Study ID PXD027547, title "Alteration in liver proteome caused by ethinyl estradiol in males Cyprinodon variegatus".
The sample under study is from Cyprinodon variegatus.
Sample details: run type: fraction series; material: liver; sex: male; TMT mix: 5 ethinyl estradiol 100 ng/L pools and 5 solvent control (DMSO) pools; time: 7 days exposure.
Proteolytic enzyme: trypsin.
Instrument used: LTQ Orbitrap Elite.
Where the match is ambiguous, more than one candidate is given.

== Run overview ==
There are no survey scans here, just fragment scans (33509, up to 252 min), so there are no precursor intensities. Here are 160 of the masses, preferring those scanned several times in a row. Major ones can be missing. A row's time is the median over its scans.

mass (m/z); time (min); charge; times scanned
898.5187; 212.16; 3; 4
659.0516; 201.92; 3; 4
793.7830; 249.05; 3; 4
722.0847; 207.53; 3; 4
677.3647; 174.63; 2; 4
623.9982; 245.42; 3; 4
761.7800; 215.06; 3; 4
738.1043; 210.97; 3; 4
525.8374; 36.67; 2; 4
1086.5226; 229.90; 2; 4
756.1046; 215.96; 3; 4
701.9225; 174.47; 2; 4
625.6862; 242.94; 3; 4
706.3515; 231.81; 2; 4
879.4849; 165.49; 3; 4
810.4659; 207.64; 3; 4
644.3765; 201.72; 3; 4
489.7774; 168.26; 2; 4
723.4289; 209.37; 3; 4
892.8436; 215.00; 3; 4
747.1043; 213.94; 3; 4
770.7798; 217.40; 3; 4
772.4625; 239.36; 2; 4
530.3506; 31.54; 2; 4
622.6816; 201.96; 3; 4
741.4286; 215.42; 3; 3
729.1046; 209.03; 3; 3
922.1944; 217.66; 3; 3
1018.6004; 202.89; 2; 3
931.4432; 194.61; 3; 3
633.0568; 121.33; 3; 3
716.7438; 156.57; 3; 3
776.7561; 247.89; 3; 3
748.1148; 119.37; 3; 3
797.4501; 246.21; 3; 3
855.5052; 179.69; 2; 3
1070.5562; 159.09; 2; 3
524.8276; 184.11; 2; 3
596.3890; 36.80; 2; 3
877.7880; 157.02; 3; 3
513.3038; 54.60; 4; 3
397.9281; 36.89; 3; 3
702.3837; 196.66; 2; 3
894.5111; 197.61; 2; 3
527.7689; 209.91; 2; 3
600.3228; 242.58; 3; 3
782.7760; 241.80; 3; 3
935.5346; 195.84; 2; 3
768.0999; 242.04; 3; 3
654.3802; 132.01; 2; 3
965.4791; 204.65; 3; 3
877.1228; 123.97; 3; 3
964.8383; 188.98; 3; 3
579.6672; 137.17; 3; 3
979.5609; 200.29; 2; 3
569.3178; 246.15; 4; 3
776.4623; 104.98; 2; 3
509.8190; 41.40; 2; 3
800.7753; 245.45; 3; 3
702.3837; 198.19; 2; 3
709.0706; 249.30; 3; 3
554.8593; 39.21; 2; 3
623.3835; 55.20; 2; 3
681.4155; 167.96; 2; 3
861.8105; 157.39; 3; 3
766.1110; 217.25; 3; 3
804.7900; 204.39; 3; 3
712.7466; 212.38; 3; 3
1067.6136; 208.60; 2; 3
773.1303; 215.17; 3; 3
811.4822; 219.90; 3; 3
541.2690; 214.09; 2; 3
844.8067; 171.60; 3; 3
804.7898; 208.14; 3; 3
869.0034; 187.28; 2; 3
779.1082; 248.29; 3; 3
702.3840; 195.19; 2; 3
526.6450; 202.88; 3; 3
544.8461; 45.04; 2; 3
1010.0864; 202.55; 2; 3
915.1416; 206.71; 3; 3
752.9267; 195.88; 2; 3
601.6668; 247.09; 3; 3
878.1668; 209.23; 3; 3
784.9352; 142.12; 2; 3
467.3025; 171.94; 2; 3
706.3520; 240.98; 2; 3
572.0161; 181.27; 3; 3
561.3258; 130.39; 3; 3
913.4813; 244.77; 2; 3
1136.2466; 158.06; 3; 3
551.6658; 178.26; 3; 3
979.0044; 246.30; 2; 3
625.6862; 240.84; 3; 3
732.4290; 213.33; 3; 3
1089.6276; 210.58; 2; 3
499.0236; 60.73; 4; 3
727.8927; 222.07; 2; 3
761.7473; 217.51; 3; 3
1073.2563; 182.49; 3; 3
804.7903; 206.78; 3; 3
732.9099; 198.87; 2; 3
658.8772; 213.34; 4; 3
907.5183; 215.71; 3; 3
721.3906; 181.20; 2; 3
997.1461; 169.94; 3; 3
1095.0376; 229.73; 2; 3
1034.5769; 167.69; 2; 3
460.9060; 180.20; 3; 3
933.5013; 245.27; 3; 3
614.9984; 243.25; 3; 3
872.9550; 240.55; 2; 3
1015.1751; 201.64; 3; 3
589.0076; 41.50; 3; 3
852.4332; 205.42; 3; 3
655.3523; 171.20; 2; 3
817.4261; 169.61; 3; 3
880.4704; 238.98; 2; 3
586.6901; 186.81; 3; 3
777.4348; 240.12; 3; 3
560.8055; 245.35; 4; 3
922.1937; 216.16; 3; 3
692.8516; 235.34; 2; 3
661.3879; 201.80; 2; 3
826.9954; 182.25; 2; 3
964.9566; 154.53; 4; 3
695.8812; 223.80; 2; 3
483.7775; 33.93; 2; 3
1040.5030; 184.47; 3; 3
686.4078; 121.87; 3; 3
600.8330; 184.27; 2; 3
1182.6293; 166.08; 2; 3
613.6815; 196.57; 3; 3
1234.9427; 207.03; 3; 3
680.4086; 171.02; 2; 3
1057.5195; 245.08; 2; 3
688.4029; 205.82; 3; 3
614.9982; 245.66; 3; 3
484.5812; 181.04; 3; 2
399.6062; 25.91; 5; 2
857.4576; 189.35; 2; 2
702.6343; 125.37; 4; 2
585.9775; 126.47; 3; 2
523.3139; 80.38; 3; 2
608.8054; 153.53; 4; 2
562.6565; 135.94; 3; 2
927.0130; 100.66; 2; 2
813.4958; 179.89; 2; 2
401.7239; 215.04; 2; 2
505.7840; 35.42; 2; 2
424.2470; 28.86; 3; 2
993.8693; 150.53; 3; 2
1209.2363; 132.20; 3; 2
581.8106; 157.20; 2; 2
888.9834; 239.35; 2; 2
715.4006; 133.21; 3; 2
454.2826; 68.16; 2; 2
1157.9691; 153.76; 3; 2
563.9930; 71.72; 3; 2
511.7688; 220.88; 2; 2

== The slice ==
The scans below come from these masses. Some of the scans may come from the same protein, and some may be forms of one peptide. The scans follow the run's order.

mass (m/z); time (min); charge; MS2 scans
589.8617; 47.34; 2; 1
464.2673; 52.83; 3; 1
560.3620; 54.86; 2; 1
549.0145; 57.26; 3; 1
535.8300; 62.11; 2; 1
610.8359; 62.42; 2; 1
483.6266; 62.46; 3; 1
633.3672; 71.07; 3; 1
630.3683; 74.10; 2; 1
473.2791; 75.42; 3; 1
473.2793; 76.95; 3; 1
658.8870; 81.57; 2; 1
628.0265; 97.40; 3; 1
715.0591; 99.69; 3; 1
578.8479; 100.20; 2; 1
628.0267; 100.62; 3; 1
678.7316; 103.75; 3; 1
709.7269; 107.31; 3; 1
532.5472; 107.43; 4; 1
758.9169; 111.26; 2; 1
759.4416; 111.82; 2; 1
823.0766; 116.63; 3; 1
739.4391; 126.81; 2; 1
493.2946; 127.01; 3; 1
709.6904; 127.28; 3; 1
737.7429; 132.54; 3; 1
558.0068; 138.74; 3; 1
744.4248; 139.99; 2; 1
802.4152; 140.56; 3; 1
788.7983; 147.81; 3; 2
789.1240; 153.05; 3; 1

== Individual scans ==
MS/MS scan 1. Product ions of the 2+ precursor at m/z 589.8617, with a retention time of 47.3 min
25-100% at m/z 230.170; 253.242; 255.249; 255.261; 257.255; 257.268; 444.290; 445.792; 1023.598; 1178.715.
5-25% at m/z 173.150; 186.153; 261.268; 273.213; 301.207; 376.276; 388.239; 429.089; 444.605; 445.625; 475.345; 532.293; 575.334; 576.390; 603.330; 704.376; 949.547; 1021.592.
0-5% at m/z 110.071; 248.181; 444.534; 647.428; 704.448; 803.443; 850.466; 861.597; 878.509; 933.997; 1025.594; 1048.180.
Marked peaks: 376.276 -> y1 +K[TMT6plex], 475.345 -> y2 +V, 576.390 -> y3 +T, 647.428 -> y4 +A, 704.448 -> y5 +G, 878.509 -> y7 +SS, 301.207 -> b1 +[TMT6plex]-A, 388.239 -> b2 +S, 532.293 -> b4 +SG, 603.330 -> b5 +A, 704.376 -> b6 +T, 803.443 -> b7 +V, 273.213 -> a1, 575.334 -> a5, 1178.715 -> p, 230.170 -> whole tag
Putative peptide: [TMT6plex]-ASSGATVK[TMT6plex]
Estimated probability: 0.90
Other contenders: n/a

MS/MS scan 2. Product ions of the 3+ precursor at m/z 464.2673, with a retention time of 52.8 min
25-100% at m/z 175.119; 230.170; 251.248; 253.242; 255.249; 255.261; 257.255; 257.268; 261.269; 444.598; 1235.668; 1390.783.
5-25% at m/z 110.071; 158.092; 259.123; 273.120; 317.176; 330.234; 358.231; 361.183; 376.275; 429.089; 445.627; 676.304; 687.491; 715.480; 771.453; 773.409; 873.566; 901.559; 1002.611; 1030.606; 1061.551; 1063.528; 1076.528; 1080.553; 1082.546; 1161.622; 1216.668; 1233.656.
Marked peaks: 175.119 -> y1 +R, 361.183 -> y3 +AD, 676.304 -> y5 +WE, 358.231 -> b1 +[TMT6plex]-Q, 715.480 -> b2 +K[TMT6plex], 901.559 -> b3 +W, 1030.606 -> b4 +E, 1216.668 -> b6 +AD, 158.092 -> y1-NH3, 273.120 -> y2-NH3, 330.234 -> a1, 687.491 -> a2, 873.566 -> a3, 1002.611 -> a4, 1390.783 -> p, 230.170 -> whole tag
Putative peptide: [TMT6plex]-QK[TMT6plex]WEADR
Estimated probability: 0.99
Other contenders: n/a

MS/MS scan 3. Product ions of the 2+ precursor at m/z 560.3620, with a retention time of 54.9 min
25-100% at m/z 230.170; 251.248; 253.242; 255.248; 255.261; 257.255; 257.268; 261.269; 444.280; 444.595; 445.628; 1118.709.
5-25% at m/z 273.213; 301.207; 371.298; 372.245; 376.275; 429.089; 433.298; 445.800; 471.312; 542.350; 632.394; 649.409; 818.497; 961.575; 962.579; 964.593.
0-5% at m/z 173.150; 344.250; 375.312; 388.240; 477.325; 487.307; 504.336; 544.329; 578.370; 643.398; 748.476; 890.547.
Marked peaks: 376.275 -> y1 +K[TMT6plex], 477.325 -> y2 +T, 578.370 -> y3 +T, 649.409 -> y4 +A, 748.476 -> y5 +V, 301.207 -> b1 +[TMT6plex]-A, 372.245 -> b2 +A, 471.312 -> b3 +V, 542.350 -> b4 +A, 643.398 -> b5 +T, 273.213 -> a1, 344.250 -> a2, 230.170 -> whole tag
Putative peptide: [TMT6plex]-AAVATTK[TMT6plex]
Estimated probability: 0.90
Other contenders: n/a
Probably mixed in: [TMT6plex]-ASVGAAGK[TMT6plex] (2+, m/z 559.85): 388.240 -> b2, 433.298 -> y2, 487.307 -> b3, 504.336 -> y3, 544.329 -> b4, 632.394 -> y5, 818.497 -> y7

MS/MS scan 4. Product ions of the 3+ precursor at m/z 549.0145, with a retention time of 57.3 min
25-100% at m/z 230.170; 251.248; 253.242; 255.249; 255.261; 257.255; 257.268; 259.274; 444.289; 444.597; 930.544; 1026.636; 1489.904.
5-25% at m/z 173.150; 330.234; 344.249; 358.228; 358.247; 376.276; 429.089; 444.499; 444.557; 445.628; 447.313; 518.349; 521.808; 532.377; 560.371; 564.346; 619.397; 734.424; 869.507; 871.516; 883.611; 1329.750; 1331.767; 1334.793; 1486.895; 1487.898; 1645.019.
Marked peaks: 376.276 -> y1 +K[TMT6plex], 447.313 -> y2 +A, 518.349 -> y3 +A, 619.397 -> y4 +T, 734.424 -> y5 +D, 930.544 -> y7 +PV, 358.228 -> b2 +[TMT6plex]-GA, 358.247 -> b3++ +K[TMT6plex], 1026.636 -> b6 +PVD, 564.346 -> b7++ +T, 330.234 -> a2, 1645.019 -> p, 230.170 -> whole tag
Putative peptide: [TMT6plex]-GAK[TMT6plex]PVDTAAK[TMT6plex]
Estimated probability: 0.90
Other contenders: n/a

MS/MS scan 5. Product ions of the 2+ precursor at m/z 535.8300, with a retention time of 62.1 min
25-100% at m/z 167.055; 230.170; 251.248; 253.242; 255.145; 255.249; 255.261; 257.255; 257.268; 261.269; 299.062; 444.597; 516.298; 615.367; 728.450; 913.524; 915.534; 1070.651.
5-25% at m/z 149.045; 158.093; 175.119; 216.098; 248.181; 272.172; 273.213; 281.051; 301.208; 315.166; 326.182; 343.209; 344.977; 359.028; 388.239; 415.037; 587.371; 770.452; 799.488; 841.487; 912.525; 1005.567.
Marked peaks: 175.119 -> y1 +R, 272.172 -> y2 +P, 343.209 -> y3 +A, 770.452 -> y7, 301.208 -> b1 +[TMT6plex]-A, 388.239 -> b2 +S, 516.298 -> b3 +Q, 615.367 -> b4 +V, 728.450 -> b5 +L, 799.488 -> b6 +A, 158.093 -> y1-NH3, 255.145 -> y2-NH3, 326.182 -> y3-NH3, 273.213 -> a1, 587.371 -> a4, 1070.651 -> p, 315.166 -> internal-SQV, 230.170 -> whole tag
Putative peptide: [TMT6plex]-ASQVLAPR
Estimated probability: 0.99
Other contenders: n/a

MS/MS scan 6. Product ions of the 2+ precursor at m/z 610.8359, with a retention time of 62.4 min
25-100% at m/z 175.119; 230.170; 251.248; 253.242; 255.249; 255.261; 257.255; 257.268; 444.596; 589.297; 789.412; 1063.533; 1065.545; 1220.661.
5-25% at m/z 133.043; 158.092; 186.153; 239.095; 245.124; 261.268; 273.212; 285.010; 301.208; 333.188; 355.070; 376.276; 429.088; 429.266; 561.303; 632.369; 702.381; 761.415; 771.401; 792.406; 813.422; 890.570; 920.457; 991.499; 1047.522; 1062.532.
Marked peaks: 175.119 -> y1 +R, 333.188 -> y3 +AS, 632.369 -> y6 +LSV, 792.406 -> y7 +C[Carbamidomethyl], 920.457 -> y8 +Q, 301.208 -> b1 +[TMT6plex]-A, 429.266 -> b2 +Q, 589.297 -> b3 +C[Carbamidomethyl], 702.381 -> b4 +L, 789.412 -> b5 +S, 158.092 -> y1-NH3, 245.124 -> y2-NH3, 771.401 -> b5-H2O, 273.212 -> a1, 561.303 -> a3, 761.415 -> a5, 1220.661 -> p, 133.043 -> imm(C(cam)), 230.170 -> whole tag
Putative peptide: [TMT6plex]-AQC[Carbamidomethyl]LSVASR
Estimated probability: 0.99
Other contenders: n/a

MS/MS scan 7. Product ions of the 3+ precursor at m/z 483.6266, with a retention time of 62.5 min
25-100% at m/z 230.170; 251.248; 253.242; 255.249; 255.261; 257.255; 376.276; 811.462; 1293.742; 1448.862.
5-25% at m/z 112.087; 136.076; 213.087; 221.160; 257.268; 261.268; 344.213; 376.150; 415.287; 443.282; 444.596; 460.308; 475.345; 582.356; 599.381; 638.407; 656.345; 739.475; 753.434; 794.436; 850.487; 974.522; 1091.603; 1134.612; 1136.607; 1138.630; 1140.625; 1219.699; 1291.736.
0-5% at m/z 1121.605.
Marked peaks: 376.276 -> y1 +K[TMT6plex], 475.345 -> y2 +V, 638.407 -> y3 +Y, 753.434 -> y4 +D, 850.487 -> y5 +P, 344.213 -> b1 +[TMT6plex]-N, 443.282 -> b2 +V, 599.381 -> b3 +R, 811.462 -> b5 +PD, 974.522 -> b6 +Y, 582.356 -> b3-NH3, 794.436 -> b5-NH3, 415.287 -> a2, 1448.862 -> p, 376.150 -> internal-PDY, 112.087 -> imm(R-NH3), 136.076 -> imm(Y), 230.170 -> whole tag
Putative peptide: [TMT6plex]-NVRPDYVK[TMT6plex]
Estimated probability: 0.99
Other contenders: n/a

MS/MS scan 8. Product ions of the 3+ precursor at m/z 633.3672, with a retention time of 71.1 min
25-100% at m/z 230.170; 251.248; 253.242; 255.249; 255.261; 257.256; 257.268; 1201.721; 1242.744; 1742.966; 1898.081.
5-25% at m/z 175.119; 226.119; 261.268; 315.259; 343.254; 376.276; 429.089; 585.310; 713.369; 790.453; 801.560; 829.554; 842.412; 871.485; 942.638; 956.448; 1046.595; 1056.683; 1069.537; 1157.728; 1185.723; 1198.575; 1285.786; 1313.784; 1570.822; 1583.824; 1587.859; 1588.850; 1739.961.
Marked peaks: 175.119 -> y1 +R, 585.310 -> y5, 713.369 -> y7 +GA, 842.412 -> y8 +E, 956.448 -> y9 +N, 1069.537 -> y10 +L, 1198.575 -> y11 +E, 343.254 -> b1 +[TMT6plex]-L, 829.554 -> b3 +K[TMT6plex]E, 942.638 -> b4 +L, 1056.683 -> b5 +N, 1185.723 -> b6 +E, 1242.744 -> b7 +G, 1313.784 -> b8 +A, 315.259 -> a1, 801.560 -> a3, 1157.728 -> a6, 1285.786 -> a8, 1898.081 -> p, 226.119 -> internal-GAP, 230.170 -> whole tag
Putative peptide: [TMT6plex]-LK[TMT6plex]ELNEGAPQGQR
Estimated probability: 0.99
Other contenders: n/a

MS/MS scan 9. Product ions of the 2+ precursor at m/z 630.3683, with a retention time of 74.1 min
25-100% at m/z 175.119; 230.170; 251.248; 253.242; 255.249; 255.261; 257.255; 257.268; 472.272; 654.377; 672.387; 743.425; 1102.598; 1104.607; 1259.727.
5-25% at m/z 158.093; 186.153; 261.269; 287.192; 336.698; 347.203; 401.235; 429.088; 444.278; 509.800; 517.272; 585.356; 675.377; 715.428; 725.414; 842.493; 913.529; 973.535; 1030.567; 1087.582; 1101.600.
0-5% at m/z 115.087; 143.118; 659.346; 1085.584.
Marked peaks: 175.119 -> y1 +R, 347.203 -> y3 +AT, 675.377 -> y7, 973.535 -> y11, 287.192 -> b1 +[TMT6plex]-G, 401.235 -> b3 +GG, 472.272 -> b4 +A, 585.356 -> b5 +L, 672.387 -> b6 +S, 743.425 -> b7 +A, 842.493 -> b8 +V, 913.529 -> b9 +A, 158.093 -> y1-NH3, 654.377 -> b6-H2O, 725.414 -> b7-H2O, 444.278 -> a4, 715.428 -> a7, 1259.727 -> p, 230.170 -> whole tag
Putative peptide: [TMT6plex]-GGGALSAVAATR
Estimated probability: 0.99
Other contenders: n/a

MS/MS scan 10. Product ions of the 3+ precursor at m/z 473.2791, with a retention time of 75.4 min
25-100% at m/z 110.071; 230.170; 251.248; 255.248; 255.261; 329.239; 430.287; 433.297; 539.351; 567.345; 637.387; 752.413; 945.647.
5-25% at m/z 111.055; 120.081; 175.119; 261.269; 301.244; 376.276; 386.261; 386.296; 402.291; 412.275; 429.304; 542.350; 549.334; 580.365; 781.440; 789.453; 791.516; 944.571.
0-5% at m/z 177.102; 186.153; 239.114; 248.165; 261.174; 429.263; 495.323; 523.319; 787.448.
Marked peaks: 376.276 -> y1 +K[TMT6plex], 433.297 -> y2 +G, 580.365 -> y3 +F, 637.387 -> y4 +G, 752.413 -> y5 +N[Deamidated], 329.239 -> b1 +[TMT6plex]-V, 430.287 -> b2 +T, 567.345 -> b3 +H, 781.440 -> b5 +VN[Deamidated], 412.275 -> b2-H2O, 549.334 -> b3-H2O, 301.244 -> a1, 402.291 -> a2, 539.351 -> a3, 239.114 -> internal-TH, 110.071 -> imm(H), 120.081 -> imm(F), 230.170 -> whole tag
Putative peptide: [TMT6plex]-VTHVN[Deamidated]GFGK[TMT6plex]
Estimated probability: 0.99
Other contenders: n/a

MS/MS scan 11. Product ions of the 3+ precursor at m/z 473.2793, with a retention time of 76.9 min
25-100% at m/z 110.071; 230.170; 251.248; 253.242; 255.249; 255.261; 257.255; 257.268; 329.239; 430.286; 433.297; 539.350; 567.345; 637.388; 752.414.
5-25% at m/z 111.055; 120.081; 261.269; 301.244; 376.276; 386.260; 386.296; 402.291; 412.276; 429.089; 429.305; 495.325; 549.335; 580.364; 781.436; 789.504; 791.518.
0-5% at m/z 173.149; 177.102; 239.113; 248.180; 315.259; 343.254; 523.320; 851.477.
The same precursor as scan 10, but 2 min later. The peaks in common include that scan's b2, b3, b5, y1, y2, y3, y4 and y5.
Marked peaks: 376.276 -> y1 +K[TMT6plex], 433.297 -> y2 +G, 580.364 -> y3 +F, 637.388 -> y4 +G, 752.414 -> y5 +N[Deamidated], 851.477 -> y6 +V, 329.239 -> b1 +[TMT6plex]-V, 430.286 -> b2 +T, 567.345 -> b3 +H, 781.436 -> b5 +VN[Deamidated], 412.276 -> b2-H2O, 549.335 -> b3-H2O, 301.244 -> a1, 402.291 -> a2, 539.350 -> a3, 239.113 -> internal-TH, 110.071 -> imm(H), 120.081 -> imm(F), 230.170 -> whole tag
Putative peptide: [TMT6plex]-VTHVN[Deamidated]GFGK[TMT6plex]
Estimated probability: 0.99
Other contenders: n/a

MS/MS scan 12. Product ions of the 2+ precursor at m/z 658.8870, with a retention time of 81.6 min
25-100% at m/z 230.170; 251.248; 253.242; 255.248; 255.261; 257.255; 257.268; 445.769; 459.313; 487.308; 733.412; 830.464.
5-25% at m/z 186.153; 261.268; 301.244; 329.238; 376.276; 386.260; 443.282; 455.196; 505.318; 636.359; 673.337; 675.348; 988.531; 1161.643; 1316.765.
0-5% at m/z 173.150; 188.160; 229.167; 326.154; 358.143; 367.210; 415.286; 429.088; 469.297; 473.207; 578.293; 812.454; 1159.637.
Marked peaks: 376.276 -> y1 +K[TMT6plex], 505.318 -> y2 +E, 636.359 -> y3 +M, 733.412 -> y4 +P, 367.210 -> y4++, 830.464 -> y5 +P, 988.531 -> y7 +GT, 329.238 -> b1 +[TMT6plex]-V, 386.260 -> b2 +G, 487.308 -> b3 +T, 812.454 -> b6 +PPM, 469.297 -> b3-H2O, 301.244 -> a1, 459.313 -> a3, 1316.765 -> p, 326.154 -> internal-PPM, 358.143 -> internal-PME, 455.196 -> internal-PPME, 230.170 -> whole tag
Putative peptide: [TMT6plex]-VGTPPMEK[TMT6plex]
Estimated probability: 0.99
Other contenders: n/a

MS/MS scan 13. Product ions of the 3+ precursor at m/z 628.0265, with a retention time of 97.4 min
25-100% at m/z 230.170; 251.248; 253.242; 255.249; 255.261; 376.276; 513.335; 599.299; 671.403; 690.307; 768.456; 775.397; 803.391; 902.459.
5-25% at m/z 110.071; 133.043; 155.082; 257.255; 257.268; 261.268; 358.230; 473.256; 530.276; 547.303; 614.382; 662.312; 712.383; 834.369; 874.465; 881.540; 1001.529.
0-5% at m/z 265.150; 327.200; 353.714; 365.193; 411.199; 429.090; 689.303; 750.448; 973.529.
Marked peaks: 376.276 -> y1 +K[TMT6plex], 513.335 -> y2 +H, 614.382 -> y3 +T, 671.403 -> y4 +G, 768.456 -> y5 +P, 881.540 -> y6 +L, 358.230 -> b1 +[TMT6plex]-Q, 473.256 -> b2 +N[Deamidated], 530.276 -> b3 +G, 690.307 -> b4 +C[Carbamidomethyl], 803.391 -> b5 +L, 902.459 -> b6 +V, 1001.529 -> b7 +V, 327.200 -> y4-H2O++, 750.448 -> y5-H2O, 662.312 -> a4, 775.397 -> a5, 874.465 -> a6, 973.529 -> a7, 155.082 -> internal-PG, 110.071 -> imm(H), 133.043 -> imm(C(cam)), 230.170 -> whole tag
Putative peptide: [TMT6plex]-QN[Deamidated]GC[Carbamidomethyl]LVVLPGTHK[TMT6plex]
Estimated probability: 0.99
Other contenders: n/a

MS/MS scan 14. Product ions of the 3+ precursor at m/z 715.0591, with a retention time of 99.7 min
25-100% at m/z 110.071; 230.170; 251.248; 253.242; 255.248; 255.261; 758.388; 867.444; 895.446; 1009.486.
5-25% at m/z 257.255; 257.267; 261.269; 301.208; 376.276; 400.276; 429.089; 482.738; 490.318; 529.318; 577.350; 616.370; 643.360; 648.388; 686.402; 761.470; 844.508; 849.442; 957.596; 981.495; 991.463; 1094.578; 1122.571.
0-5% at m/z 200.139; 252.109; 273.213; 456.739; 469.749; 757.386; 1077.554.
Marked peaks: 376.276 -> y1 +K[TMT6plex], 490.318 -> y2 +N, 577.350 -> y3 +S, 648.388 -> y4 +A, 761.470 -> y5 +I, 301.208 -> b1 +[TMT6plex]-A, 400.276 -> b2 +V, 529.318 -> b3 +E, 643.360 -> b4 +N, 758.388 -> b5 +D, 895.446 -> b6 +H, 1009.486 -> b7 +N, 1122.571 -> b8 +I, 844.508 -> y6-CH4SO, 957.596 -> y7-CH4SO, 273.213 -> a1, 981.495 -> a7, 1094.578 -> a8, 252.109 -> internal-HN, 110.071 -> imm(H), 230.170 -> whole tag
Putative peptide: [TMT6plex]-AVENDHNILM[Oxidation]IASNK[TMT6plex]
Estimated probability: 0.99
Other contenders: n/a

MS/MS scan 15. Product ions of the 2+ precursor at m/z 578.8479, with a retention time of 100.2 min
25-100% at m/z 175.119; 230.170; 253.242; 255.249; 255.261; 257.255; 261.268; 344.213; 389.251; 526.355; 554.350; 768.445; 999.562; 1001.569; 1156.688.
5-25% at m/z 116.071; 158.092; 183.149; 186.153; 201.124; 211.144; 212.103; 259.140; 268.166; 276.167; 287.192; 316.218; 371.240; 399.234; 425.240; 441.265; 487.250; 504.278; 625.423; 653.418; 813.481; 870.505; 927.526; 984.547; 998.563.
Marked peaks: 175.119 -> y1 +R, 276.167 -> y2 +T, 389.251 -> y3 +L, 504.278 -> y4 +D, 813.481 -> y7 +PLV, 870.505 -> y8 +G, 287.192 -> b1 +[TMT6plex]-G, 344.213 -> b2 +G, 441.265 -> b3 +P, 554.350 -> b4 +L, 653.418 -> b5 +V, 768.445 -> b6 +D, 158.092 -> y1-NH3, 259.140 -> y2-NH3, 371.240 -> y3-H2O, 487.250 -> y4-NH3, 316.218 -> a2, 526.355 -> a4, 625.423 -> a5, 1156.688 -> p, 183.149 -> internal-PL-CO, 211.144 -> internal-PL, 268.166 -> internal-GPL, 425.240 -> internal-PLVD, 230.170 -> whole tag
Putative peptide: [TMT6plex]-GGPLVDLTR
Estimated probability: 0.99
Other contenders: n/a

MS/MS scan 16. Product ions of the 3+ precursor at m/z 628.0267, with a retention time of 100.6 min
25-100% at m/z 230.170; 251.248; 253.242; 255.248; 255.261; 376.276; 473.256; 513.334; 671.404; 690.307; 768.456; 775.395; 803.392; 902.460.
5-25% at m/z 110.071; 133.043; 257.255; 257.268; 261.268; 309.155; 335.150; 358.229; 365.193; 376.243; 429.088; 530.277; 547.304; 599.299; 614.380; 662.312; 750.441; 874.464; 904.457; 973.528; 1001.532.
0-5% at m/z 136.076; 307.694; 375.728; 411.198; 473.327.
The same precursor as scan 13, but 3 min later. Shared peaks include scan 13's b5, b6, b7, y1, y2, y3, y4 and y5.
Marked peaks: 376.276 -> y1 +K[TMT6plex], 513.334 -> y2 +H, 614.380 -> y3 +T, 307.694 -> y3++, 671.404 -> y4 +G, 768.456 -> y5 +P, 358.229 -> b1 +[TMT6plex]-Q, 473.256 -> b2 +N[Deamidated], 530.277 -> b3 +G, 690.307 -> b4 +C[Carbamidomethyl], 803.392 -> b5 +L, 902.460 -> b6 +V, 1001.532 -> b7 +V, 750.441 -> y5-H2O, 375.728 -> y5-H2O++, 662.312 -> a4, 775.395 -> a5, 874.464 -> a6, 973.528 -> a7, 110.071 -> imm(H), 133.043 -> imm(C(cam)), 230.170 -> whole tag
Putative peptide: [TMT6plex]-QN[Deamidated]GC[Carbamidomethyl]LVVLPGTHK[TMT6plex]
Estimated probability: 0.99
Other contenders: n/a

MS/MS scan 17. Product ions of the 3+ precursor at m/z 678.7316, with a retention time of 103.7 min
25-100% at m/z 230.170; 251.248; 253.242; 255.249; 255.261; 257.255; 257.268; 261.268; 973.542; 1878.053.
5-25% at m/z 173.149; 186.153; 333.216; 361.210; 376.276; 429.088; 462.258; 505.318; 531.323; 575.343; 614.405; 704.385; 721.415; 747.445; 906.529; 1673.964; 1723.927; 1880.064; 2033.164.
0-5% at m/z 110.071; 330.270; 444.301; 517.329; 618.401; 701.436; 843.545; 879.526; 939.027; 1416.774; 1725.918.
Marked peaks: 376.276 -> y1 +K[TMT6plex], 505.318 -> y2 +E, 618.401 -> y3 +L, 747.445 -> y4 +E, 973.542 -> y6 +PE, 1673.964 -> y10, 361.210 -> b1 +[TMT6plex]-M, 462.258 -> b2 +T, 575.343 -> b3 +I, 704.385 -> b4 +E, 531.323 -> b5++ +K[TMT6plex], 1416.774 -> b8 +PEE, 721.415 -> y8-H2O++, 333.216 -> a1, 230.170 -> whole tag
Putative peptide: [TMT6plex]-MTIEK[TMT6plex]PEELEK[TMT6plex]
Estimated probability: 0.99
Other contenders: n/a

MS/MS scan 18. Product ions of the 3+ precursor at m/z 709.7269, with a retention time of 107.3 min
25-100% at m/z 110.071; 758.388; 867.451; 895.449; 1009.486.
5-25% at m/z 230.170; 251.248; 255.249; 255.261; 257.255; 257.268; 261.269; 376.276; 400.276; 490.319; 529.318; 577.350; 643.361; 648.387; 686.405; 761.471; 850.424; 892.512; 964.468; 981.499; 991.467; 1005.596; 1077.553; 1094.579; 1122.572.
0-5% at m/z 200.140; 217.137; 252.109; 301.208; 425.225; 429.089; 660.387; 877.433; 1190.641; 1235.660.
Against scan 14, this peptide measures about 16.00 Da lighter. The peaks in common include scan 14's b6, b7, b8, y1, y2, y3, y4 and y5.
Marked peaks: 376.276 -> y1 +K[TMT6plex], 490.319 -> y2 +N, 577.350 -> y3 +S, 648.387 -> y4 +A, 761.471 -> y5 +I, 892.512 -> y6 +M, 1005.596 -> y7 +L, 301.208 -> b1 +[TMT6plex]-A, 400.276 -> b2 +V, 529.318 -> b3 +E, 643.361 -> b4 +N, 758.388 -> b5 +D, 895.449 -> b6 +H, 1009.486 -> b7 +N, 1122.572 -> b8 +I, 1235.660 -> b9 +L, 877.433 -> b6-H2O, 867.451 -> b14-H2O++, 981.499 -> a7, 1094.579 -> a8, 252.109 -> internal-HN, 110.071 -> imm(H), 230.170 -> whole tag
Putative peptide: [TMT6plex]-AVENDHNILMIASNK[TMT6plex]
Estimated probability: 0.99
Other contenders: n/a

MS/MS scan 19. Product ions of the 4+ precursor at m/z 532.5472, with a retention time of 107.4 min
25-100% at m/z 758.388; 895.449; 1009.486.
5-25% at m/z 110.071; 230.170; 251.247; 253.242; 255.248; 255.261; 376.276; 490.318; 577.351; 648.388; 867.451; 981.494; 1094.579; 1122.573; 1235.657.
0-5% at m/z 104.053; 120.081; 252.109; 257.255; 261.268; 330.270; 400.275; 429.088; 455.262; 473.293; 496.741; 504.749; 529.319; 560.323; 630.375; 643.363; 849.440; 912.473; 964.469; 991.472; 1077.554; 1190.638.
The same neutral mass as scan 18, in a different charge state and at about the same time. The peaks in common include scan 18's b6, b7, b8, b9, y1, y2, y3 and y4.
Marked peaks: 376.276 -> y1 +K[TMT6plex], 490.318 -> y2 +N, 577.351 -> y3 +S, 648.388 -> y4 +A, 400.275 -> b2 +[TMT6plex]-AV, 529.319 -> b3 +E, 643.363 -> b4 +N, 758.388 -> b5 +D, 895.449 -> b6 +H, 1009.486 -> b7 +N, 1122.573 -> b8 +I, 1235.657 -> b9 +L, 473.293 -> y2-NH3, 560.323 -> y3-NH3, 630.375 -> y4-H2O, 991.472 -> b7-H2O, 867.451 -> b14-H2O++, 981.494 -> a7, 1094.579 -> a8, 252.109 -> internal-HN, 104.053 -> imm(M), 110.071 -> imm(H), 230.170 -> whole tag
Putative peptide: [TMT6plex]-AVENDHNILMIASNK[TMT6plex]
Estimated probability: 0.99
Other contenders: n/a

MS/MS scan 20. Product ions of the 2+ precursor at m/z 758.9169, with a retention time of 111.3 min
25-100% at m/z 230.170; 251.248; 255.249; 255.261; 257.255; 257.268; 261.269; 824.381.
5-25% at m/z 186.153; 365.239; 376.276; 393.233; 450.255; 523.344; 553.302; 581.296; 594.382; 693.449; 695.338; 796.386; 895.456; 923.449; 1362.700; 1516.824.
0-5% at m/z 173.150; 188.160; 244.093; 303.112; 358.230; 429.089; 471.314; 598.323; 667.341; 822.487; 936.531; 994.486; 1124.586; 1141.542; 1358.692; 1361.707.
Marked peaks: 376.276 -> y1 +K[TMT6plex], 523.344 -> y2 +F, 594.382 -> y3 +A, 693.449 -> y4 +V, 822.487 -> y5 +E, 936.531 -> y6 +N, 1124.586 -> y8 +GM, 393.233 -> b1 +[TMT6plex]-Y, 450.255 -> b2 +G, 581.296 -> b3 +M, 695.338 -> b4 +N, 824.381 -> b5 +E, 923.449 -> b6 +V, 994.486 -> b7 +A, 365.239 -> a1, 553.302 -> a3, 667.341 -> a4, 796.386 -> a5, 895.456 -> a6, 1516.824 -> p, 303.112 -> internal-GMN, 230.170 -> whole tag
Putative peptide: [TMT6plex]-YGMNEVAFK[TMT6plex]
Estimated probability: 0.99
Other contenders: n/a

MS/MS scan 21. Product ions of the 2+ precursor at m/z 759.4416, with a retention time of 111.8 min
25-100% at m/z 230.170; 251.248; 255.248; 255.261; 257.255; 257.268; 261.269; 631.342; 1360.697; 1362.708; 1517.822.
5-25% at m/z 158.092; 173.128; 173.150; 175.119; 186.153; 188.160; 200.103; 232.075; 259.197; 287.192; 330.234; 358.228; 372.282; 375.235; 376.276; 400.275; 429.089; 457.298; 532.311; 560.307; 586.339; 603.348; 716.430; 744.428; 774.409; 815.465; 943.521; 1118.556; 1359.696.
Marked peaks: 376.276 -> y1 +K[TMT6plex], 358.228 -> b1 +[TMT6plex]-Q, 457.298 -> b2 +V, 586.339 -> b3 +E, 330.234 -> a1, 230.170 -> whole tag
Putative peptide: [TMT6plex]-QVELEQWK[TMT6plex]
Estimated probability: 0.90
Other contenders: n/a
Probably mixed in: [TMT6plex]-GLC[Carbamidomethyl]AIAQAESLR (2+, m/z 759.42): 175.119 -> y1, 375.235 -> y3, 400.275 -> b2, 560.307 -> b3, 631.342 -> b4, 744.428 -> b5, 774.409 -> y7, 815.465 -> b6, 943.521 -> b7, 1118.556 -> y10

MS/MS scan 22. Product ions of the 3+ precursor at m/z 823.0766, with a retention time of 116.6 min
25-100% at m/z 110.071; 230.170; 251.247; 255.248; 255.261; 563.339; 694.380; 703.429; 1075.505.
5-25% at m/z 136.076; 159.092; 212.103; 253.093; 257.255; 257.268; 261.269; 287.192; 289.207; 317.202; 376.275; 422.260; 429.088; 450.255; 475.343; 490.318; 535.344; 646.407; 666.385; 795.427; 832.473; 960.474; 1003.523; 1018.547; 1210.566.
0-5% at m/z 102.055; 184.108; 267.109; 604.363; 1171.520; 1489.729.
Marked peaks: 376.275 -> y1 +K[TMT6plex], 490.318 -> y2 +N, 646.407 -> y4 +GV, 703.429 -> y5 +G, 832.473 -> y6 +E, 1018.547 -> y7 +W, 287.192 -> b1 +[TMT6plex]-G, 450.255 -> b2 +Y, 563.339 -> b3 +L, 694.380 -> b4 +M, 960.474 -> b6 +EH, 1075.505 -> b7 +D, 1489.729 -> y11-H2O, 422.260 -> a2, 535.344 -> a3, 666.385 -> a4, 184.108 -> internal-PN-CO, 212.103 -> internal-PN, 253.093 -> internal-HD, 267.109 -> internal-EH, 102.055 -> imm(E), 110.071 -> imm(H), 136.076 -> imm(Y), 159.092 -> imm(W), 230.170 -> whole tag
Putative peptide: [TMT6plex]-GYLMEHDYPNWEGGVNK[TMT6plex]
Estimated probability: 0.99
Other contenders: n/a

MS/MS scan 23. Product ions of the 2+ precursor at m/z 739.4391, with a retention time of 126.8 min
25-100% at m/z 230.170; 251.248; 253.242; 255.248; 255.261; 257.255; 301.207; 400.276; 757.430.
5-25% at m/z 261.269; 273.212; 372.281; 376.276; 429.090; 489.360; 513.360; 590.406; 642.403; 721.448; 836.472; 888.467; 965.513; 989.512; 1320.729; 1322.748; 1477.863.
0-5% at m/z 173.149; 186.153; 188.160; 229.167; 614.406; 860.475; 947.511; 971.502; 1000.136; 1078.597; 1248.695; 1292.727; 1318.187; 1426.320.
Marked peaks: 376.276 -> y1 +K[TMT6plex], 489.360 -> y2 +L, 590.406 -> y3 +T, 721.448 -> y4 +M, 836.472 -> y5 +D, 965.513 -> y6 +E, 1078.597 -> y7 +L, 301.207 -> b1 +[TMT6plex]-A, 400.276 -> b2 +V, 513.360 -> b3 +L, 642.403 -> b4 +E, 757.430 -> b5 +D, 888.467 -> b6 +M, 989.512 -> b7 +T, 947.511 -> y6-H2O, 971.502 -> b7-H2O, 273.212 -> a1, 372.281 -> a2, 614.406 -> a4, 860.475 -> a6, 1477.863 -> p, 230.170 -> whole tag
Putative peptide: [TMT6plex]-AVLEDMTLK[TMT6plex]
Estimated probability: 0.99
Other contenders: n/a

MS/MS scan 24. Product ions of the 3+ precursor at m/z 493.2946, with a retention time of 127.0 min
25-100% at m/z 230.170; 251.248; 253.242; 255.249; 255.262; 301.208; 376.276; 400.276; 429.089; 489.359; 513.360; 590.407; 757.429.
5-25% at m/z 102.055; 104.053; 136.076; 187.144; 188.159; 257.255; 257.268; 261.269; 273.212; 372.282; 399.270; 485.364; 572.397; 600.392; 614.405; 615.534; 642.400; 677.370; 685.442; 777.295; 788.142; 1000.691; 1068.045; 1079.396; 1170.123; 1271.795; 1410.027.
The same neutral mass as scan 23, at another charge and at about the same time. The peaks in common include that scan's b1, b2, b3, b4, b5, y1, y2 and y3.
Marked peaks: 376.276 -> y1 +K[TMT6plex], 489.359 -> y2 +L, 590.407 -> y3 +T, 301.208 -> b1 +[TMT6plex]-A, 400.276 -> b2 +V, 513.360 -> b3 +L, 642.400 -> b4 +E, 757.429 -> b5 +D, 572.397 -> y3-H2O, 273.212 -> a1, 372.282 -> a2, 485.364 -> a3, 614.405 -> a4, 102.055 -> imm(E), 104.053 -> imm(M), 230.170 -> whole tag
Putative peptide: [TMT6plex]-AVLEDMTLK[TMT6plex]
Estimated probability: 0.99
Other contenders: n/a

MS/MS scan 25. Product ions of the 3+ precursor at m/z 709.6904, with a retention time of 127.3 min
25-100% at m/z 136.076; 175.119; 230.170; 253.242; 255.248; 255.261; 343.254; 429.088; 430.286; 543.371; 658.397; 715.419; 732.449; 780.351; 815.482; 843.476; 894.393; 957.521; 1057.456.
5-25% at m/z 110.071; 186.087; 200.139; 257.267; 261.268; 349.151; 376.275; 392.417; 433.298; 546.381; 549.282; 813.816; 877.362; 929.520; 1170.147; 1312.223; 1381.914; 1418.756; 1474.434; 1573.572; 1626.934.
Marked peaks: 175.119 -> y1 +R, 549.282 -> y4 +C[Carbamidomethyl]TL, 780.351 -> y6 +AC[Carbamidomethyl], 894.393 -> y7 +N, 1057.456 -> y8 +Y, 343.254 -> b1 +[TMT6plex]-L, 430.286 -> b2 +S, 543.371 -> b3 +L, 658.397 -> b4 +D, 715.419 -> b5 +G, 843.476 -> b6 +Q, 957.521 -> b7 +N, 1418.756 -> b11, 877.362 -> y7-NH3, 815.482 -> a6, 186.087 -> internal-GQ, 349.151 -> internal-YNA, 136.076 -> imm(Y), 230.170 -> whole tag
Putative peptide: [TMT6plex]-LSLDGQNIYNAC[Carbamidomethyl]C[Carbamidomethyl]TLR
Estimated probability: 0.99
Other contenders: n/a

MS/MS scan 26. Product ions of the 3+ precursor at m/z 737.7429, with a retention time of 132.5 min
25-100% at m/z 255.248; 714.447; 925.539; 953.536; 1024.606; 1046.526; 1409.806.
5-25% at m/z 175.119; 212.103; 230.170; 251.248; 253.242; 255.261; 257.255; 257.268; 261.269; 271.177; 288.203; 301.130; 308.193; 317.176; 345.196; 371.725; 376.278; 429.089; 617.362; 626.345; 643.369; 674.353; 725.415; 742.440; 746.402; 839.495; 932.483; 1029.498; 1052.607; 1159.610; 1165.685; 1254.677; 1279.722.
Marked peaks: 175.119 -> y1 +R, 288.203 -> y2 +L, 617.362 -> y5 +TVE, 746.402 -> y6 +E, 932.483 -> y7 +W, 1046.526 -> y8 +N, 1159.610 -> y9 +L, 643.369 -> b3 +[TMT6plex]-REQ, 742.440 -> b4 +V, 371.725 -> b4++, 839.495 -> b5 +P, 953.536 -> b6 +N, 1052.607 -> b7 +V, 1165.685 -> b8 +L, 1279.722 -> b9 +N, 271.177 -> y2-NH3, 1029.498 -> y8-NH3, 626.345 -> b3-NH3, 725.415 -> b4-NH3, 714.447 -> a4, 925.539 -> a6, 1024.606 -> a7, 212.103 -> internal-PN, 301.130 -> internal-NW, 230.170 -> whole tag
Putative peptide: [TMT6plex]-REQVPNVLNWETVELR
Estimated probability: 0.99
Other contenders: n/a

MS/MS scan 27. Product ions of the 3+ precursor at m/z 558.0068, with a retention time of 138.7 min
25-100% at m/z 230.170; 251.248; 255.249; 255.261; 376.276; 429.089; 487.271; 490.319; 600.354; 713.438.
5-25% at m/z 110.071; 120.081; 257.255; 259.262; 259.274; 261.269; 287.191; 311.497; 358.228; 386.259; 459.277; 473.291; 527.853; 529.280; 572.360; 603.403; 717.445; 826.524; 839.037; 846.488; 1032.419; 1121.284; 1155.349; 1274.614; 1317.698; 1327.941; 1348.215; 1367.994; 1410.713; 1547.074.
Marked peaks: 376.276 -> y1 +K[TMT6plex], 490.319 -> y2 +N, 603.403 -> y3 +L, 717.445 -> y4 +N, 846.488 -> y5 +E, 287.191 -> b1 +[TMT6plex]-G, 358.228 -> b2 +A, 487.271 -> b3 +E, 600.354 -> b4 +I, 713.438 -> b5 +L, 826.524 -> b6 +L, 473.291 -> y2-NH3, 459.277 -> a3, 572.360 -> a4, 230.170 -> whole tag
Putative peptide: [TMT6plex]-GAEILLENLNK[TMT6plex]
Estimated probability: 0.99
Other contenders: n/a

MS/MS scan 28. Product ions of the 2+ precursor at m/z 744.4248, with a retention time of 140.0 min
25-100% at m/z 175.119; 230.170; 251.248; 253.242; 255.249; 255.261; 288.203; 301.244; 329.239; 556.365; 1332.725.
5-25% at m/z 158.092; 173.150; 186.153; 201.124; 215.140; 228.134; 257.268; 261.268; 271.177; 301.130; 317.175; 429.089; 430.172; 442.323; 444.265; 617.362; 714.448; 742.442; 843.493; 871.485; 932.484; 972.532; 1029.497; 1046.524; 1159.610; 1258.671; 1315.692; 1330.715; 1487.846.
Compared with scan 26, this peptide measures about 723.37 Da lighter. The peaks in common include scan 26's y1, y2, y5, y7, y8 and y9. Moved by the same mass: scan 26's b7 to 329.239 (b1 here), b8 to 442.323 (b2 here).
Marked peaks: 175.119 -> y1 +R, 288.203 -> y2 +L, 617.362 -> y5 +TVE, 932.484 -> y7 +WE, 1046.524 -> y8 +N, 1159.610 -> y9 +L, 329.239 -> b1 +[TMT6plex]-V, 442.323 -> b2 +L, 556.365 -> b3 +N, 742.442 -> b4 +W, 871.485 -> b5 +E, 972.532 -> b6 +T, 158.092 -> y1-NH3, 271.177 -> y2-NH3, 1029.497 -> y8-NH3, 301.244 -> a1, 714.448 -> a4, 843.493 -> a5, 1487.846 -> p, 430.172 -> internal-NWE, 230.170 -> whole tag
Putative peptide: [TMT6plex]-VLNWETVELR
Estimated probability: 0.99
Other contenders: n/a

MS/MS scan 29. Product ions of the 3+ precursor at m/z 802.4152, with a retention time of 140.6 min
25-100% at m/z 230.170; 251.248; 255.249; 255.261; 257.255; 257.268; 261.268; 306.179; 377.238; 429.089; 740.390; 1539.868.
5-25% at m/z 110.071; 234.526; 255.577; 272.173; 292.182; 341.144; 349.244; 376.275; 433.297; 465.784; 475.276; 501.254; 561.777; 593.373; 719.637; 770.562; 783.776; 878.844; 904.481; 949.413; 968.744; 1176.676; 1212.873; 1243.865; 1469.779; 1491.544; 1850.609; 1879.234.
Marked peaks: 376.275 -> y1 +K[TMT6plex], 433.297 -> y2 +G, 377.238 -> b1 +[TMT6plex]-F, 306.179 -> b3++ +PH, 740.390 -> b4 +E, 501.254 -> b6++ +FN, 349.244 -> a1, 341.144 -> internal-NPE, 110.071 -> imm(H), 230.170 -> whole tag
Putative peptide: [TMT6plex]-FPHEFNPENFLNEQGK[TMT6plex]
Estimated probability: 0.90
Other contenders: n/a

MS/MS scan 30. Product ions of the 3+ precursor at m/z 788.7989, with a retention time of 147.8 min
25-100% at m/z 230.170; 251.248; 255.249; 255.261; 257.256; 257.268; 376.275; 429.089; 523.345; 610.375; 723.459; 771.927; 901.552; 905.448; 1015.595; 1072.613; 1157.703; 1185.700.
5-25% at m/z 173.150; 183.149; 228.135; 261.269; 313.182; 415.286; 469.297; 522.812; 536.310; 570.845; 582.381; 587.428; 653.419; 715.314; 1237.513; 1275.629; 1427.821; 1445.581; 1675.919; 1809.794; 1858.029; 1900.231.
Marked peaks: 376.275 -> y1 +K[TMT6plex], 523.345 -> y2 +F, 610.375 -> y3 +S, 723.459 -> y4 +I, 587.428 -> b1 +[TMT6plex]-K[TMT6plex], 901.552 -> b4 +AQD, 1015.595 -> b5 +N, 1072.613 -> b6 +G, 1185.700 -> b7 +L, 1427.821 -> b9 +LE, 771.927 -> b10++ +D, 1157.703 -> a7, 230.170 -> whole tag
Putative peptide: [TMT6plex]-K[TMT6plex]AQDNGLLEDVISFK[TMT6plex]
Estimated probability: 0.99
Other contenders: n/a
Probably mixed in: [TMT6plex]-APAIAAVGPIEQLPDYNQIR (3+, m/z 789.11): 469.297 -> b3, 582.381 -> b4, 653.419 -> b5, 905.448 -> y7, 1275.629 -> y10

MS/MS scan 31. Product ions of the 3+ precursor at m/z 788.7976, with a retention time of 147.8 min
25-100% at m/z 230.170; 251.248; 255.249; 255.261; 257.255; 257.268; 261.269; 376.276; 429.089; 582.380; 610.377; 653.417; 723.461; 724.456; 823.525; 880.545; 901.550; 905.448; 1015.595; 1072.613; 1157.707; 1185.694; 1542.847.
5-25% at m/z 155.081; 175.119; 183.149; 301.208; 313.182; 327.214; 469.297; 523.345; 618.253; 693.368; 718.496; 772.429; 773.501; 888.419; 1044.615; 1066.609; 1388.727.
Same precursor as scan 30 and at about the same time. Recurring here: scan 30's b4, b5, b6, b7, y1, y2, y3 and y4.
Marked peaks: 376.276 -> y1 +K[TMT6plex], 523.345 -> y2 +F, 610.377 -> y3 +S, 723.461 -> y4 +I, 1066.609 -> y7 +EDV, 901.550 -> b4, 1015.595 -> b5 +N, 1072.613 -> b6 +G, 1185.694 -> b7 +L, 1542.847 -> b10 +LED, 1044.615 -> a6, 1157.707 -> a7, 230.170 -> whole tag
Putative peptide: [TMT6plex]-K[TMT6plex]AQDNGLLEDVISFK[TMT6plex]
Estimated probability: 0.95
Other contenders: n/a
Probably mixed in: [TMT6plex]-APAIAAVGPIEQLPDYNQIR (3+, m/z 789.11): 175.119 -> y1, 469.297 -> b3, 582.380 -> b4, 653.417 -> b5, 693.368 -> y5, 724.456 -> b6, 823.525 -> b7, 880.545 -> b8, 905.448 -> y7, 1388.727 -> y11

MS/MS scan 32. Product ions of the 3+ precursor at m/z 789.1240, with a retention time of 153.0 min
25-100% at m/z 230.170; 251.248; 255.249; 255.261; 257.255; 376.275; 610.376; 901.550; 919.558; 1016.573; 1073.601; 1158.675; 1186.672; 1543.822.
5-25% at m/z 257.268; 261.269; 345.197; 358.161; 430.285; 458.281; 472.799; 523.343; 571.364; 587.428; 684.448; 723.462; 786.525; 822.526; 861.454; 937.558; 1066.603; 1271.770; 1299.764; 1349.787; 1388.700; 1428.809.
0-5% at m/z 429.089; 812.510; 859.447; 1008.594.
Relative to scan 30, the neutral mass is about 0.98 Da heavier. The peaks in common include scan 30's b1, b4, y1, y2, y3 and y4. Moved by the same mass: scan 30's b5 to 1016.573, b6 to 1073.601, b7 to 1186.672, b9 to 1428.809.
Marked peaks: 376.275 -> y1 +K[TMT6plex], 523.343 -> y2 +F, 610.376 -> y3 +S, 723.462 -> y4 +I, 822.526 -> y5 +V, 937.558 -> y6 +D, 1066.603 -> y7 +E, 1349.787 -> y10 +GLL, 587.428 -> b1 +[TMT6plex]-K[TMT6plex], 786.525 -> b3 +AQ, 901.550 -> b4 +D, 1016.573 -> b5 +N[Deamidated], 1073.601 -> b6 +G, 1186.672 -> b7 +L, 1299.764 -> b8 +L, 1428.809 -> b9 +E, 1543.822 -> b10 +D, 1271.770 -> a8, 358.161 -> internal-LED, 230.170 -> whole tag
Putative peptide: [TMT6plex]-K[TMT6plex]AQDN[Deamidated]GLLEDVISFK[TMT6plex]
Estimated probability: 0.99
Other contenders: n/a

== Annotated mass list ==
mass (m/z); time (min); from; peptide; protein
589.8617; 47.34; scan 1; [TMT6plex]-ASSGATVK[TMT6plex]; Polypyrimidine tract-binding protein 1 (A0A3Q2GK02)
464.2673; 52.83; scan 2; [TMT6plex]-QK[TMT6plex]WEADR; Cytochrome P450 family 8 subfamily B member 1, tandem duplicate 2 (A0A3Q2ECB1)
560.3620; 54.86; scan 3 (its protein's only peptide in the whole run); [TMT6plex]-AAVATTK[TMT6plex]; NOC2-like nucleolar associated transcriptional repressor (A0A3Q2CJ97) (rests on one peptide)
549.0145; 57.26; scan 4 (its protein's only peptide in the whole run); [TMT6plex]-GAK[TMT6plex]PVDTAAK[TMT6plex]; Eukaryotic translation initiation factor 4B (A0A3Q2DGU1) (rests on one peptide)
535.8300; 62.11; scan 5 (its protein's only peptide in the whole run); [TMT6plex]-ASQVLAPR; START domain-containing protein 10 (A0A3Q2DM02) (rests on one peptide)
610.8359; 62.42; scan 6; [TMT6plex]-AQC[Carbamidomethyl]LSVASR; Phospholipase A2-activating protein (A0A3Q2D3U2)
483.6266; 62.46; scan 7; [TMT6plex]-NVRPDYVK[TMT6plex]; Superoxide dismutase (A0A3Q2DLC5)
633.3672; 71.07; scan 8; [TMT6plex]-LK[TMT6plex]ELNEGAPQGQR; Phospholipase A2-activating protein (A0A3Q2D3U2)
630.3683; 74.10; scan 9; [TMT6plex]-GGGALSAVAATR; Signal recognition particle 54 kDa protein (A0A3Q2CSJ9)
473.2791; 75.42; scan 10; [TMT6plex]-VTHVN[Deamidated]GFGK[TMT6plex]; Dihydrolipoyl dehydrogenase (A0A3Q2GGT5)
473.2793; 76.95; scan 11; [TMT6plex]-VTHVN[Deamidated]GFGK[TMT6plex]; Dihydrolipoyl dehydrogenase (A0A3Q2GGT5)
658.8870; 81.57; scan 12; [TMT6plex]-VGTPPMEK[TMT6plex]; Trifunctional enzyme subunit beta, mitochondrial (A0A3Q2EGP0)
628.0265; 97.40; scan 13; [TMT6plex]-QN[Deamidated]GC[Carbamidomethyl]LVVLPGTHK[TMT6plex]; Phytanoyl-CoA dioxygenase, peroxisomal (A0A3Q2DMJ9)
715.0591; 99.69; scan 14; [TMT6plex]-AVENDHNILM[Oxidation]IASNK[TMT6plex]; Cytochrome P450 family 8 subfamily B member 1, tandem duplicate 2 (A0A3Q2ECB1)
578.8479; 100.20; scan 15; [TMT6plex]-GGPLVDLTR; Cytochrome P450 family 8 subfamily B member 1, tandem duplicate 2 (A0A3Q2ECB1)
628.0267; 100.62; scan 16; [TMT6plex]-QN[Deamidated]GC[Carbamidomethyl]LVVLPGTHK[TMT6plex]; Phytanoyl-CoA dioxygenase, peroxisomal (A0A3Q2DMJ9)
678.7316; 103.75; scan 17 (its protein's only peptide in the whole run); [TMT6plex]-MTIEK[TMT6plex]PEELEK[TMT6plex]; Glycine cleavage system H protein, mitochondrial (A0A3Q2EEB1) (rests on one peptide)
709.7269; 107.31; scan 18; [TMT6plex]-AVENDHNILMIASNK[TMT6plex]; Cytochrome P450 family 8 subfamily B member 1, tandem duplicate 2 (A0A3Q2ECB1)
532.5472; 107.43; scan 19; [TMT6plex]-AVENDHNILMIASNK[TMT6plex]; Cytochrome P450 family 8 subfamily B member 1, tandem duplicate 2 (A0A3Q2ECB1)
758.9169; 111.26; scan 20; [TMT6plex]-YGMNEVAFK[TMT6plex]; Phytanoyl-CoA dioxygenase, peroxisomal (A0A3Q2DMJ9)
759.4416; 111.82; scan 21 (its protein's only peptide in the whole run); [TMT6plex]-QVELEQWK[TMT6plex]; Cytochrome c oxidase assembly factor 3 (A0A3Q2DWK2) (rests on one peptide)
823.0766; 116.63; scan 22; [TMT6plex]-GYLMEHDYPNWEGGVNK[TMT6plex]; Phytanoyl-CoA dioxygenase, peroxisomal (A0A3Q2DMJ9)
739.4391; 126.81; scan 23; [TMT6plex]-AVLEDMTLK[TMT6plex]; Cytochrome P450 family 8 subfamily B member 1, tandem duplicate 2 (A0A3Q2ECB1)
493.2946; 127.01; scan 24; [TMT6plex]-AVLEDMTLK[TMT6plex]; Cytochrome P450 family 8 subfamily B member 1, tandem duplicate 2 (A0A3Q2ECB1)
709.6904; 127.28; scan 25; [TMT6plex]-LSLDGQNIYNAC[Carbamidomethyl]C[Carbamidomethyl]TLR; Polypyrimidine tract-binding protein 1 (A0A3Q2GK02)
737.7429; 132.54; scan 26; [TMT6plex]-REQVPNVLNWETVELR; Pentraxin family member (A0A3Q2FKW4)
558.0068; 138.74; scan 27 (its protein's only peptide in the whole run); [TMT6plex]-GAEILLENLNK[TMT6plex]; Pumilio RNA-binding family member 3 (A0A3Q2DTW9) (rests on one peptide)
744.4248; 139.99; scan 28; [TMT6plex]-VLNWETVELR; Pentraxin family member (A0A3Q2FKW4)
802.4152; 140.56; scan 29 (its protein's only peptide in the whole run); [TMT6plex]-FPHEFNPENFLNEQGK[TMT6plex]; Cytochrome P450 2J6-like (A0A3Q2CWQ5) (rests on one peptide)
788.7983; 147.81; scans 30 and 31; [TMT6plex]-K[TMT6plex]AQDNGLLEDVISFK[TMT6plex]; Trifunctional enzyme subunit beta, mitochondrial (A0A3Q2EGP0)
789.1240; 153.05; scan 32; [TMT6plex]-K[TMT6plex]AQDN[Deamidated]GLLEDVISFK[TMT6plex]; Trifunctional enzyme subunit beta, mitochondrial (A0A3Q2EGP0)

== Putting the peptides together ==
- Scans 1 and 25: 2 peptides of Polypyrimidine tract-binding protein 1 (A0A3Q2GK02). These scans cover residues 253-268 and 521-528 of its 577 residues.
- Scans 2, 14, 15, 18, 19, 23 and 24: 4 peptides of Cytochrome P450 family 8 subfamily B member 1, tandem duplicate 2 (A0A3Q2ECB1). These scans cover residues 124-138, 243-249, 344-352 and 380-388 of its 520 residues.
- Scans 6 and 8: 2 peptides of Phospholipase A2-activating protein (A0A3Q2D3U2). These scans cover residues 555-567 and 725-733 of its 798 residues.
- Scans 12, 30, 31 and 32: 2 peptides of Trifunctional enzyme subunit beta, mitochondrial (A0A3Q2EGP0). These scans cover residues 193-207 and 274-281 of its 339 residues.
- Scans 13, 16, 20 and 22: 3 peptides of Phytanoyl-CoA dioxygenase, peroxisomal (A0A3Q2DMJ9). These scans cover residues 198-227 and 308-316 of its 333 residues.
- Scans 26 and 28: 2 peptides of Pentraxin family member (A0A3Q2FKW4). These scans cover residues 208-223 of its 235 residues.